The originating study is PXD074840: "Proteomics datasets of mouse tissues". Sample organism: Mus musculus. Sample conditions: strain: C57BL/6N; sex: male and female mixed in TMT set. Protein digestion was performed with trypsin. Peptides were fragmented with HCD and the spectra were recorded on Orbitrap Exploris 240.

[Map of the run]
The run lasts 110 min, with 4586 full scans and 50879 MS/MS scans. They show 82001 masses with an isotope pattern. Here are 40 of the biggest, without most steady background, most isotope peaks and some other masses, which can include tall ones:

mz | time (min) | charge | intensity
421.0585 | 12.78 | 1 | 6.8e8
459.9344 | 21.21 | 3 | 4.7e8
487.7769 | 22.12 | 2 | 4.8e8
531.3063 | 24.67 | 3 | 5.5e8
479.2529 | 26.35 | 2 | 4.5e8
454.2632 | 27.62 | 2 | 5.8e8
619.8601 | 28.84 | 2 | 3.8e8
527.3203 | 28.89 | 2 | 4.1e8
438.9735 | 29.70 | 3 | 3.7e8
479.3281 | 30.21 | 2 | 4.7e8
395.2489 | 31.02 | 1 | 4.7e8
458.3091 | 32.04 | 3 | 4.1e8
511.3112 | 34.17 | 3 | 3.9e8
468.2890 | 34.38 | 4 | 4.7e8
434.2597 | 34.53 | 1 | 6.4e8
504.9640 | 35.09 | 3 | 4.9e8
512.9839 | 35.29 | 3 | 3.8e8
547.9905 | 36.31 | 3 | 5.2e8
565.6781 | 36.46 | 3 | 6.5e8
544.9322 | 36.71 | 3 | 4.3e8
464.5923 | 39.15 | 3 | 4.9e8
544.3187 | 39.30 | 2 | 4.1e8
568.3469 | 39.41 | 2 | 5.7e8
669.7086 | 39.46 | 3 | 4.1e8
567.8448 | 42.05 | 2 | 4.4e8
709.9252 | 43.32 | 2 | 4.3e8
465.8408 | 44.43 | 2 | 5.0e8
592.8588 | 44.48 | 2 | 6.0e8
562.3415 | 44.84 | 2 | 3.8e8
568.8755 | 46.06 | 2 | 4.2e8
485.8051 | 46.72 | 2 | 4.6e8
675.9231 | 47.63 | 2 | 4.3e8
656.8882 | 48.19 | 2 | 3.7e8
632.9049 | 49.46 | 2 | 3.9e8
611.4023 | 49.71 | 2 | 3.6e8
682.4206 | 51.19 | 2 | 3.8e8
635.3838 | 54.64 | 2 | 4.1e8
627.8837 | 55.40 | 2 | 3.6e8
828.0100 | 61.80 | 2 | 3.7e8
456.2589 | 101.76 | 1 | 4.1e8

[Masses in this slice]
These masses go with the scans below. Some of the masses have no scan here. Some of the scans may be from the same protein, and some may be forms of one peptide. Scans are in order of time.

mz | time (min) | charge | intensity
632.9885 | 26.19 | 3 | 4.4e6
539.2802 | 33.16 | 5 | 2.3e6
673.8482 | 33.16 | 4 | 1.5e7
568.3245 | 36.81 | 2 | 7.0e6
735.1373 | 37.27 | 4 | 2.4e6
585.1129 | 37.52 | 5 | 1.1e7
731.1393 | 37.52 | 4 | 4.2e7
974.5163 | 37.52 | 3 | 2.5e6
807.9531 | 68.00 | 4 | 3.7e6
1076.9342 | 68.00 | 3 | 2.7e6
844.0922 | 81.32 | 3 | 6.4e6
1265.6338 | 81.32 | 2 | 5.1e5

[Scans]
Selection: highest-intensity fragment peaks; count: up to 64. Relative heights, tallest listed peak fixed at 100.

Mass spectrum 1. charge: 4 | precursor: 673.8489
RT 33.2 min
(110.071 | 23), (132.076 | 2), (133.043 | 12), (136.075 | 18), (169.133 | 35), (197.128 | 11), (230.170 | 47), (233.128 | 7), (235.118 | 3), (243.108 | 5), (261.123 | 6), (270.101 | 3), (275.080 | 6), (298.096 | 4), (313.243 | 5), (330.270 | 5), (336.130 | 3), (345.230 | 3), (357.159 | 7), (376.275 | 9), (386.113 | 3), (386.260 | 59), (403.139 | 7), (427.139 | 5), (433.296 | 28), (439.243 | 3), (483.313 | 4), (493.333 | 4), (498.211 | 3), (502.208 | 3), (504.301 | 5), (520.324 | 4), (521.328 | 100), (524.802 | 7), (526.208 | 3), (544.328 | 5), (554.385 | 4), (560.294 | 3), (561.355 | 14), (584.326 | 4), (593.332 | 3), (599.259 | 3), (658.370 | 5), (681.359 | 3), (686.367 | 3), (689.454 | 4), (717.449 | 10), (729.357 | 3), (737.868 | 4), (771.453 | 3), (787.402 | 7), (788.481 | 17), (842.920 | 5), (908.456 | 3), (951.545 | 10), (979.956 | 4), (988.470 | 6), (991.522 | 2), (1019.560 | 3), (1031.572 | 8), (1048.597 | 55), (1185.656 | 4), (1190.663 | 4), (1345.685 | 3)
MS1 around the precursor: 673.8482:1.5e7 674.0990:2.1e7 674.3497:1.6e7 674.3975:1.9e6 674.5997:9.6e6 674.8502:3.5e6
Ion assignments: 376.275 -> y1 +K(tmt) | 433.296 -> y2 +G | 561.355 -> y3 +Q | 788.481 -> y5 +LN | 951.545 -> y6 +Y | 1048.597 -> y7 +P | 524.802 -> y7^2 | 1185.656 -> y8 +H | 593.332 -> y8^2 | 1345.685 -> y9 +C(cam) | 737.868 -> y10^2 +E | 787.402 -> y11^2 +V | 908.456 -> y13^2 +NQ | 988.470 -> y14^2 +C(cam) | 521.328 -> b2 +YK(tmt) | 717.449 -> b4 +PV | 439.243 -> b5^2 +C(cam) | 991.522 -> b6 +N | 560.294 -> b7^2 +Q | 544.328 -> y3-NH3 | 658.370 -> y4-NH3 | 771.453 -> y5-NH3 | 1031.572 -> y7-NH3 | 729.357 -> y10-NH3^2 | 842.920 -> y12-NH3^2 | 979.956 -> y14-NH3^2 | 504.301 -> b2-NH3 | 493.333 -> a2 | 689.454 -> a4 | 169.133 -> int PV-CO | 197.128 -> int PV | 233.128 -> int PY-CO | 235.118 -> int HP | 243.108 -> int NQ | 261.123 -> int PY | 270.101 -> int C(cam)H-CO | 275.080 -> int C(cam)N | 298.096 -> int C(cam)H | 357.159 -> int PVC(cam) | 403.139 -> int C(cam)NQ | 427.139 -> int EC(cam)H | 502.208 -> int VC(cam)NQ | 526.208 -> int VEC(cam)H | 554.385 -> int K(tmt)PV | 599.259 -> int PVC(cam)NQ | 110.071 -> imm. H | 133.043 -> imm. C(cam) | 136.075 -> imm. Y | 230.170 -> whole tag
Proposed sequence: YK(tmt)PVC(cam)NQVEC(cam)HPYLNQGK(tmt) [confident, 99%]

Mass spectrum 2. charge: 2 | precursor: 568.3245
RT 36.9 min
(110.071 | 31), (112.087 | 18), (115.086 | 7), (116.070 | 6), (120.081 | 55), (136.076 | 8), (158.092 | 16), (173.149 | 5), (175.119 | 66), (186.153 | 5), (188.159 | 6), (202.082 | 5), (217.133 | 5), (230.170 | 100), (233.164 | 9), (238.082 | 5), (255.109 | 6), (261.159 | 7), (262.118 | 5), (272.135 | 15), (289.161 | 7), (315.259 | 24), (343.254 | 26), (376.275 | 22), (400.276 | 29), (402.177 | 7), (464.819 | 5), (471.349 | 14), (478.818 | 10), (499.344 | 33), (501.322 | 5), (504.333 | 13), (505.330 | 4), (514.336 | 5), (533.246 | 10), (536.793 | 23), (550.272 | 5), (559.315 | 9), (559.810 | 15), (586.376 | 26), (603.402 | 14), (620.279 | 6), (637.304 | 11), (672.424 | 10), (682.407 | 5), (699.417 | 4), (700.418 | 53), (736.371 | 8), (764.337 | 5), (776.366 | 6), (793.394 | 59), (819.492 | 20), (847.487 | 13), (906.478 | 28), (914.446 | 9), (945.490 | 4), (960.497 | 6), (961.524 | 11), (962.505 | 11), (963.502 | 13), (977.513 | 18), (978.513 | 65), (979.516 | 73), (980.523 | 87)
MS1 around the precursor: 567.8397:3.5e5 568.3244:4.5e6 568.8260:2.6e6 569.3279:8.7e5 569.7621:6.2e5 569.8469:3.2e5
Ion assignments: 175.119 -> y1 +R | 289.161 -> y2 +N | 550.272 -> y4 +NF | 637.304 -> y5 +S | 736.371 -> y6 +V | 793.394 -> y7 +G | 343.254 -> b1 +(tmt)-I | 400.276 -> b2 +G | 499.344 -> b3 +V | 586.376 -> b4 +S | 700.418 -> b5 +N | 847.487 -> b6 +F | 961.524 -> b7 +N | 158.092 -> y1-NH3 | 272.135 -> y2-NH3 | 533.246 -> y4-NH3 | 620.279 -> y5-NH3 | 776.366 -> y7-NH3 | 682.407 -> b5-H2O | 315.259 -> a1 | 471.349 -> a3 | 672.424 -> a5 | 819.492 -> a6 | 559.315 -> p-H2O^2 | 559.810 -> p-NH3^2 | 202.082 -> int SN | 262.118 -> int NF | 112.087 -> imm. R-NH3 | 120.081 -> imm. F | 230.170 -> whole tag
Proposed sequence: (tmt)-IGVSNFNR [tentative, 50%] or (tmt)-LGVSNFNR [tentative, 50%]
Leucine and isoleucine cannot be told apart here.

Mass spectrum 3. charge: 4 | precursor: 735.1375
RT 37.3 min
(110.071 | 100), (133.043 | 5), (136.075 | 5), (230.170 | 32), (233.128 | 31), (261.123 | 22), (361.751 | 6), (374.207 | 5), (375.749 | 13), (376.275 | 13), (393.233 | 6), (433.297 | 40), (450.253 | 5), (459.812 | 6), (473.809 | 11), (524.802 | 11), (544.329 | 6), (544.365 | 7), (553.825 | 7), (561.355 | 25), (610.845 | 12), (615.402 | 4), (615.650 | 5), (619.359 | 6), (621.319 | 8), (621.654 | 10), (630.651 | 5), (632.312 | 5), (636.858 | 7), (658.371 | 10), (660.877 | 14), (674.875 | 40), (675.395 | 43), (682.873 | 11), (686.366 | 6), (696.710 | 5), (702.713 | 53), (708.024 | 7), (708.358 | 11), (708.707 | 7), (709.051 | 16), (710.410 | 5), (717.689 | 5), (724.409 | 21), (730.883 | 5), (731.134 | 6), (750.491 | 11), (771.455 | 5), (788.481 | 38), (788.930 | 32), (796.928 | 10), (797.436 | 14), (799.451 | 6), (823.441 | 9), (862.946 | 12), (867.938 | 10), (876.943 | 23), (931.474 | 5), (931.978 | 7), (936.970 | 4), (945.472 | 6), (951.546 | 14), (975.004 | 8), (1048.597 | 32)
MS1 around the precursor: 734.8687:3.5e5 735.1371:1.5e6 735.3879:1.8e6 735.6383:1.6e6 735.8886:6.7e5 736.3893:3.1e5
Compared with scan 1, the neutral mass is about 245.15 Da heavier. Recurring here: that scan's y1, y2, y3, y5, y6, y7 and y7^2.
Ion assignments: 376.275 -> y1 +K(tmt) | 433.297 -> y2 +G | 561.355 -> y3 +Q | 675.395 -> y4 +N | 788.481 -> y5 +L | 951.546 -> y6 +Y | 1048.597 -> y7 +P | 524.802 -> y7^2 | 393.233 -> b1 +(tmt)-Y | 750.491 -> b2 +K(tmt) | 375.749 -> b2^2 | 473.809 -> b4^2 +PV | 553.825 -> b5^2 +C(cam) | 610.845 -> b6^2 +N | 674.875 -> b7^2 +Q | 724.409 -> b8^2 +V | 788.930 -> b9^2 +E | 945.472 -> b11^2 +C(cam)H(ox) | 630.651 -> b11^3 | 544.329 -> y3-NH3 | 658.371 -> y4-NH3 | 771.455 -> y5-NH3 | 730.883 -> p-NH3^4 | 233.128 -> int PY-CO | 261.123 -> int PY | 374.207 -> int PYL | 110.071 -> imm. H | 133.043 -> imm. C(cam) | 136.075 -> imm. Y | 230.170 -> whole tag | 731.134 -> p-NH3^4 M+1
Proposed sequence: (tmt)-YK(tmt)PVC(cam)NQVEC(cam)H(ox)PYLNQGK(tmt) [leaning, 70%]

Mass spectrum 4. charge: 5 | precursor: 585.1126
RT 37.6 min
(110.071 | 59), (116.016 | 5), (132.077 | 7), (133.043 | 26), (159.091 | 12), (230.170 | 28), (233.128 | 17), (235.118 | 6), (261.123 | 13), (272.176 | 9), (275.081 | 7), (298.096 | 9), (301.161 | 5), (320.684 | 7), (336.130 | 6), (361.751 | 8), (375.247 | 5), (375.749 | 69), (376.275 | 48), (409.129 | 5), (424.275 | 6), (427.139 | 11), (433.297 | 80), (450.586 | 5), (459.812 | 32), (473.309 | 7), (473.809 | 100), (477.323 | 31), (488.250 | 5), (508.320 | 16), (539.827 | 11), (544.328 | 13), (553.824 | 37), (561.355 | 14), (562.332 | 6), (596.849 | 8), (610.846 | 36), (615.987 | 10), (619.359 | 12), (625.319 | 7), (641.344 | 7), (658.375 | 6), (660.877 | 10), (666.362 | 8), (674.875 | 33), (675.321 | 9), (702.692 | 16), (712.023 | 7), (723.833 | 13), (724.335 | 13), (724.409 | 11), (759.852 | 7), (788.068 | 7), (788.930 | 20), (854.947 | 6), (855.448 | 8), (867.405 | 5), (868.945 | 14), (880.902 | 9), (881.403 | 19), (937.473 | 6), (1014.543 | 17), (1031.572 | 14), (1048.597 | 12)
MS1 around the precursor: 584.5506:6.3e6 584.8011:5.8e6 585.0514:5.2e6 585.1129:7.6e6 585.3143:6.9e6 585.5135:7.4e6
Against scan 1, this peptide measures about 229.16 Da heavier. The peaks in common include scan 1's y1, y2, y3 and y7. Shifted by that mass, divided by the ion's charge: that scan's b5^2 to 553.824, b7^2 to 674.875.
Ion assignments: 376.275 -> y1 +K(tmt) | 433.297 -> y2 +G | 561.355 -> y3 +Q | 1048.597 -> y7 | 375.749 -> b2^2 +(tmt)-YK(tmt) | 424.275 -> b3^2 +P | 473.809 -> b4^2 +V | 553.824 -> b5^2 +C(cam) | 610.846 -> b6^2 +N | 674.875 -> b7^2 +Q | 724.409 -> b8^2 +V | 788.930 -> b9^2 +E | 868.945 -> b10^2 +C(cam) | 937.473 -> b11^2 +H | 625.319 -> b11^3 | 712.023 -> b13^3 +PY | 544.328 -> y3-NH3 | 658.375 -> y4-NH3 | 1031.572 -> y7-NH3 | 666.362 -> b7-NH3^2 | 233.128 -> int PY-CO | 235.118 -> int HP | 261.123 -> int PY | 275.081 -> int C(cam)N | 298.096 -> int C(cam)H | 409.129 -> int EC(cam)H-H2O | 427.139 -> int EC(cam)H | 488.250 -> int PYLN | 110.071 -> imm. H | 133.043 -> imm. C(cam) | 230.170 -> whole tag
Proposed sequence: (tmt)-YK(tmt)PVC(cam)NQVEC(cam)HPYLNQGK(tmt) [confident, 99%]

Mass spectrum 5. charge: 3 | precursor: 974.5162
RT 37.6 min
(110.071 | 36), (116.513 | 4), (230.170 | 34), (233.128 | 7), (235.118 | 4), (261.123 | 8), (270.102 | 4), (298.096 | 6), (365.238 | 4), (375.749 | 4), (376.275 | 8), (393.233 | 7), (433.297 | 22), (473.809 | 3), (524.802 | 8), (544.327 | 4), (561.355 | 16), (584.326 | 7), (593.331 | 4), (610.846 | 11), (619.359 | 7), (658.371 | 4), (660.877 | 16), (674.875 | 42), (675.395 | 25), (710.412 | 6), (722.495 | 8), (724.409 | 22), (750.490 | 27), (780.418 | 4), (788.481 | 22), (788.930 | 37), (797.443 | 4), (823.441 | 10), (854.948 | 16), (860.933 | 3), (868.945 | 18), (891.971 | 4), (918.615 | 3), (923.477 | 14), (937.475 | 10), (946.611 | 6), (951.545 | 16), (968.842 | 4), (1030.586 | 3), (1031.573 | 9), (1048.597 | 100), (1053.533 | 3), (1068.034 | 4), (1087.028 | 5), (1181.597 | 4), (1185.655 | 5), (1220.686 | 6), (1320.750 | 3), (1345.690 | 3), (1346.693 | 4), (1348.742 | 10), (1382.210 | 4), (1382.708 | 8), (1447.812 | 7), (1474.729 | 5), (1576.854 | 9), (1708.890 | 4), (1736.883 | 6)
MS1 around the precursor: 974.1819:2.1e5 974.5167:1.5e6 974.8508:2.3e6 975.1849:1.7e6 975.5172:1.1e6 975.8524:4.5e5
The same neutral mass as scan 4, at another charge and at about the same time. Shared peaks include that scan's b8^2, b9^2, b10^2, b11^2, y1, y2, y3 and y7.
Ion assignments: 376.275 -> y1 +K(tmt) | 433.297 -> y2 +G | 561.355 -> y3 +Q | 675.395 -> y4 +N | 788.481 -> y5 +L | 951.545 -> y6 +Y | 1048.597 -> y7 +P | 524.802 -> y7^2 | 1185.655 -> y8 +H | 593.331 -> y8^2 | 1345.690 -> y9 +C(cam) | 1474.729 -> y10 +E | 393.233 -> b1 +(tmt)-Y | 750.490 -> b2 +K(tmt) | 375.749 -> b2^2 | 946.611 -> b4 +PV | 473.809 -> b4^2 | 1220.686 -> b6 +C(cam)N | 610.846 -> b6^2 | 1348.742 -> b7 +Q | 674.875 -> b7^2 | 1447.812 -> b8 +V | 724.409 -> b8^2 | 1576.854 -> b9 +E | 788.930 -> b9^2 | 1736.883 -> b10 +C(cam) | 868.945 -> b10^2 | 937.475 -> b11^2 +H | 544.327 -> y3-NH3 | 658.371 -> y4-NH3 | 1031.573 -> y7-NH3 | 780.418 -> b9-NH3^2 | 365.238 -> a1 | 722.495 -> a2 | 918.615 -> a4 | 1320.750 -> a7 | 1708.890 -> a10 | 968.842 -> p-NH3^3 | 233.128 -> int PY-CO | 235.118 -> int HP | 261.123 -> int PY | 270.102 -> int C(cam)H-CO | 298.096 -> int C(cam)H | 110.071 -> imm. H | 230.170 -> whole tag | 1346.693 -> y9 M+1
Proposed sequence: (tmt)-YK(tmt)PVC(cam)NQVEC(cam)HPYLNQGK(tmt) [confident, 99%]

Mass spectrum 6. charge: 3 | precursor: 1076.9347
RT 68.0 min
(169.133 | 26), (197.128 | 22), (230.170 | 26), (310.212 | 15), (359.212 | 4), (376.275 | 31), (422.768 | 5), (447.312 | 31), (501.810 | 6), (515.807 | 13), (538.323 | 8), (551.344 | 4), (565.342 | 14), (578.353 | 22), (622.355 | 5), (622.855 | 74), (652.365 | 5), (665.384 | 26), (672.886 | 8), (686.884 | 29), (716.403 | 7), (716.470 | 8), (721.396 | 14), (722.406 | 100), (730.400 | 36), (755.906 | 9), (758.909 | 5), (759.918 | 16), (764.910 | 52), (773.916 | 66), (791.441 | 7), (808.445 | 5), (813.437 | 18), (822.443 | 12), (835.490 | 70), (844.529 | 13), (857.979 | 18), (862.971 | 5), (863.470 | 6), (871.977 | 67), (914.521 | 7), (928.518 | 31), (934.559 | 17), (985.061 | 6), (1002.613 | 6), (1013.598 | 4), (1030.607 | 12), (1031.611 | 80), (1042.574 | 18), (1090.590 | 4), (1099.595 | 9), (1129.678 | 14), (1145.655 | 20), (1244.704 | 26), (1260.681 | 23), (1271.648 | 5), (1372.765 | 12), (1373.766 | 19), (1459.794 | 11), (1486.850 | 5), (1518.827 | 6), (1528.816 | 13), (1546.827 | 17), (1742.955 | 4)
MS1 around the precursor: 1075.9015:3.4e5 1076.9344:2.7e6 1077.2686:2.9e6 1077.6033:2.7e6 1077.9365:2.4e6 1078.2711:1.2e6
Ion assignments: 376.275 -> y1 +K(tmt) | 447.312 -> y2 +A | 578.353 -> y3 +M | 665.384 -> y4 +S | 722.406 -> y5 +G | 835.490 -> y6 +L | 934.559 -> y7 +V | 1031.611 -> y8 +P | 1145.655 -> y9 +N | 1260.681 -> y10 +D | 1373.766 -> y11 +L | 1486.850 -> y12 +L | 359.212 -> b1 +(tmt)-E | 716.470 -> b2 +K(tmt) | 844.529 -> b3 +Q | 422.768 -> b3^2 | 1030.607 -> b4 +W | 515.807 -> b4^2 | 1129.678 -> b5 +V | 565.342 -> b5^2 | 1244.704 -> b6 +D | 622.855 -> b6^2 | 1372.765 -> b7 +Q | 686.884 -> b7^2 | 1459.794 -> b8 +S | 730.400 -> b8^2 | 1546.827 -> b9 +S | 773.916 -> b9^2 | 822.443 -> b10^2 +P | 1742.955 -> b11 +V | 871.977 -> b11^2 | 928.518 -> b12^2 +L | 985.061 -> b13^2 +L | 1042.574 -> b14^2 +D | 1099.595 -> b15^2 +N | 721.396 -> b8-H2O^2 | 1528.816 -> b9-H2O | 764.910 -> b9-H2O^2 | 813.437 -> b10-H2O^2 | 862.971 -> b11-H2O^2 | 863.470 -> b11-NH3^2 | 1090.590 -> b15-H2O^2 | 1002.613 -> a4 | 1518.827 -> a9 | 169.133 -> int PV-CO | 197.128 -> int PV | 310.212 -> int PVL | 538.323 -> int PVLLD | 652.365 -> int PVLLDN | 230.170 -> whole tag
Proposed sequence: (tmt)-EK(tmt)QWVDQSSPVLLDNPVLGSMAK(tmt) [confident, 99%]

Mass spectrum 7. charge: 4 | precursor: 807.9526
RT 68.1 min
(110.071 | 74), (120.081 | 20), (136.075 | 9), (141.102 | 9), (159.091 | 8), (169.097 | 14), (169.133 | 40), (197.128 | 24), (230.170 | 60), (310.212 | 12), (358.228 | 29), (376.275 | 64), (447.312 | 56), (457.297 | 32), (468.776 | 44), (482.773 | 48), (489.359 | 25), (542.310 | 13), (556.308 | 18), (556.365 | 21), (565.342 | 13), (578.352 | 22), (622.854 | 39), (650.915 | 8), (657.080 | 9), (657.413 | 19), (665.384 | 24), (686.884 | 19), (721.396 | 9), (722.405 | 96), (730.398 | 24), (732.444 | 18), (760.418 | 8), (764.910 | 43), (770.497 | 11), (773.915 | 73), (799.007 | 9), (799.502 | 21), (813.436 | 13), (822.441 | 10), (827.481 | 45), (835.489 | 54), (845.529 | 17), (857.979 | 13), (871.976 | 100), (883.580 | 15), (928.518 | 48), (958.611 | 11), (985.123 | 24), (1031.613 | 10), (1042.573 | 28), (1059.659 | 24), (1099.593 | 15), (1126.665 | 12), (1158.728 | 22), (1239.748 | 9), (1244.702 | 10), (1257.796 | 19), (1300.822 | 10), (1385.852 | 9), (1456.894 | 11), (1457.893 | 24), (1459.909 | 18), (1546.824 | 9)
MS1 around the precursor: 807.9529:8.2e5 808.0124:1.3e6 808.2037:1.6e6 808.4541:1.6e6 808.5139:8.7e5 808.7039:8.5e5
Same neutral mass as scan 6, at another charge and at about the same time. Recurring here: scan 6's b15^2, y1, y2, y3, y4, y5, y6 and y8.
Ion assignments: 376.275 -> y1 +K(tmt) | 447.312 -> y2 +A | 578.352 -> y3 +M | 665.384 -> y4 +S | 722.405 -> y5 +G | 835.489 -> y6 +L | 1031.613 -> y8 +PV | 565.342 -> b5^2 | 1244.702 -> b6 +D | 622.854 -> b6^2 | 686.884 -> b7^2 +Q | 730.398 -> b8^2 +S | 1546.824 -> b9 +S | 773.915 -> b9^2 | 822.441 -> b10^2 +P | 871.976 -> b11^2 +V | 928.518 -> b12^2 +L | 1042.573 -> b14^2 +LD | 1099.593 -> b15^2 +N | 721.396 -> b8-H2O^2 | 764.910 -> b9-H2O^2 | 813.436 -> b10-H2O^2 | 169.133 -> int PV-CO | 197.128 -> int PV | 310.212 -> int PVL | 159.091 -> imm. W | 230.170 -> whole tag
Proposed sequence: (tmt)-EK(tmt)QWVDQSSPVLLDNPVLGSMAK(tmt) [confident, 99%]
Probable second peptide in the scan: (tmt)-QVVTLLNELK(tmt), 2+, precursor 808.01. Ions: 457.297 -> b2 | 489.359 -> y2 | 556.365 -> b3 | 657.413 -> b4 | 732.444 -> y4 | 770.497 -> b5 | 845.529 -> y5 | 883.580 -> b6 | 958.611 -> y6 | 1059.659 -> y7 | 1126.665 -> b8 | 1158.728 -> y8 | 1239.748 -> b9 | 1257.796 -> y9

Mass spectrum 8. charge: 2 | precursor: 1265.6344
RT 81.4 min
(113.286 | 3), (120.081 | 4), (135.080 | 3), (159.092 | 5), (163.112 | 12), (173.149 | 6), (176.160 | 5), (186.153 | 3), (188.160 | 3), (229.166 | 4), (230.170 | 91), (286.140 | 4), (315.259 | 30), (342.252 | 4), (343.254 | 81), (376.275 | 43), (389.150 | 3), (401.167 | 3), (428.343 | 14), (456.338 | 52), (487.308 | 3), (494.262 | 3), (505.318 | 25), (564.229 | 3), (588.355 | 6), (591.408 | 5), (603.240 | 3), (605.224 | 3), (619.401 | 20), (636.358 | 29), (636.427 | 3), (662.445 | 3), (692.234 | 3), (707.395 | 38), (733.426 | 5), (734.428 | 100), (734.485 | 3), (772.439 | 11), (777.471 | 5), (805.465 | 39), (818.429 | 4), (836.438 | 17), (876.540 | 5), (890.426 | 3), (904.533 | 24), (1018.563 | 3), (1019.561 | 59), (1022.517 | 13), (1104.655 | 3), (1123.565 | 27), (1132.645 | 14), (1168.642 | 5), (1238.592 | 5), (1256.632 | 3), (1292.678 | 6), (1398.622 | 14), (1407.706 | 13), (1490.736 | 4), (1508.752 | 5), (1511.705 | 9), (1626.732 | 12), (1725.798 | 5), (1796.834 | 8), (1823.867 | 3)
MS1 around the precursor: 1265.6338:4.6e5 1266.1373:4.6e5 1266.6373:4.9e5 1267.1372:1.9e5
Ion assignments: 376.275 -> y1 +K(tmt) | 505.318 -> y2 +E | 636.358 -> y3 +M | 707.395 -> y4 +A | 836.438 -> y5 +E | 1022.517 -> y6 +W | 1123.565 -> y7 +T | 1238.592 -> y8 +D | 1398.622 -> y9 +C(cam) | 1511.705 -> y10 +I | 1626.732 -> y11 +D | 1725.798 -> y12 +V | 1796.834 -> y13 +A | 343.254 -> b1 +(tmt)-L | 456.338 -> b2 +I | 619.401 -> b3 +Y | 734.428 -> b4 +D | 805.465 -> b5 +A | 904.533 -> b6 +V | 1019.561 -> b7 +D | 1132.645 -> b8 +I | 1292.678 -> b9 +C(cam) | 1407.706 -> b10 +D | 1508.752 -> b11 +T | 1823.867 -> b13 +WE | 487.308 -> y2-H2O | 818.429 -> y5-H2O | 1490.736 -> b11-H2O | 315.259 -> a1 | 428.343 -> a2 | 591.408 -> a3 | 777.471 -> a5 | 876.540 -> a6 | 1104.655 -> a8 | 1256.632 -> p-H2O^2 | 286.140 -> int DAV | 389.150 -> int DIC(cam) | 401.167 -> int DAVD | 159.092 -> imm. W | 230.170 -> whole tag
Proposed sequence: (tmt)-LIYDAVDIC(cam)DTWEAMEK(tmt) [confident, 99%]

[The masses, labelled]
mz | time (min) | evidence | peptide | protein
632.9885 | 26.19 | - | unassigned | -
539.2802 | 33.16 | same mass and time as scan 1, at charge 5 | YK(tmt)PVC(cam)NQVEC(cam)HPYLNQGK(tmt) | Akr1c6
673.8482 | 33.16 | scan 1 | YK(tmt)PVC(cam)NQVEC(cam)HPYLNQGK(tmt) | Akr1c6
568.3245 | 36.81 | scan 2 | (tmt)-IGVSNFNR (I or L uncertain) | Akr1c6 (or a close relative)
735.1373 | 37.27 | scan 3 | (tmt)-YK(tmt)PVC(cam)NQVEC(cam)H(ox)PYLNQGK(tmt) (uncertain) | Akr1c6, if the peptide is right
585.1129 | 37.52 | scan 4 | (tmt)-YK(tmt)PVC(cam)NQVEC(cam)HPYLNQGK(tmt) | Akr1c6
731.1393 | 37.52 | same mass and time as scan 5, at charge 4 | (tmt)-YK(tmt)PVC(cam)NQVEC(cam)HPYLNQGK(tmt) | Akr1c6
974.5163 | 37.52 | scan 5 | (tmt)-YK(tmt)PVC(cam)NQVEC(cam)HPYLNQGK(tmt) | Akr1c6
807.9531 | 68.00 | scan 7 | (tmt)-EK(tmt)QWVDQSSPVLLDNPVLGSMAK(tmt) | Akr1c6
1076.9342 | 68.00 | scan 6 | (tmt)-EK(tmt)QWVDQSSPVLLDNPVLGSMAK(tmt) | Akr1c6
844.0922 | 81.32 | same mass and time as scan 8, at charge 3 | (tmt)-LIYDAVDIC(cam)DTWEAMEK(tmt) | Akr1c6
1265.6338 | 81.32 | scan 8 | (tmt)-LIYDAVDIC(cam)DTWEAMEK(tmt) | Akr1c6

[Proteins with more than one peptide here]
- Scans 1, 2, 4, 5, 6, 7 and 8: 4 peptides of Estradiol 17 beta-dehydrogenase 5 (Akr1c6, P70694). These scans cover residues 137-153, 163-170, 184-201 and 224-246 of its 323 residues. 1 of the peptides could also come from a close relative. Scan 3 may belong here too.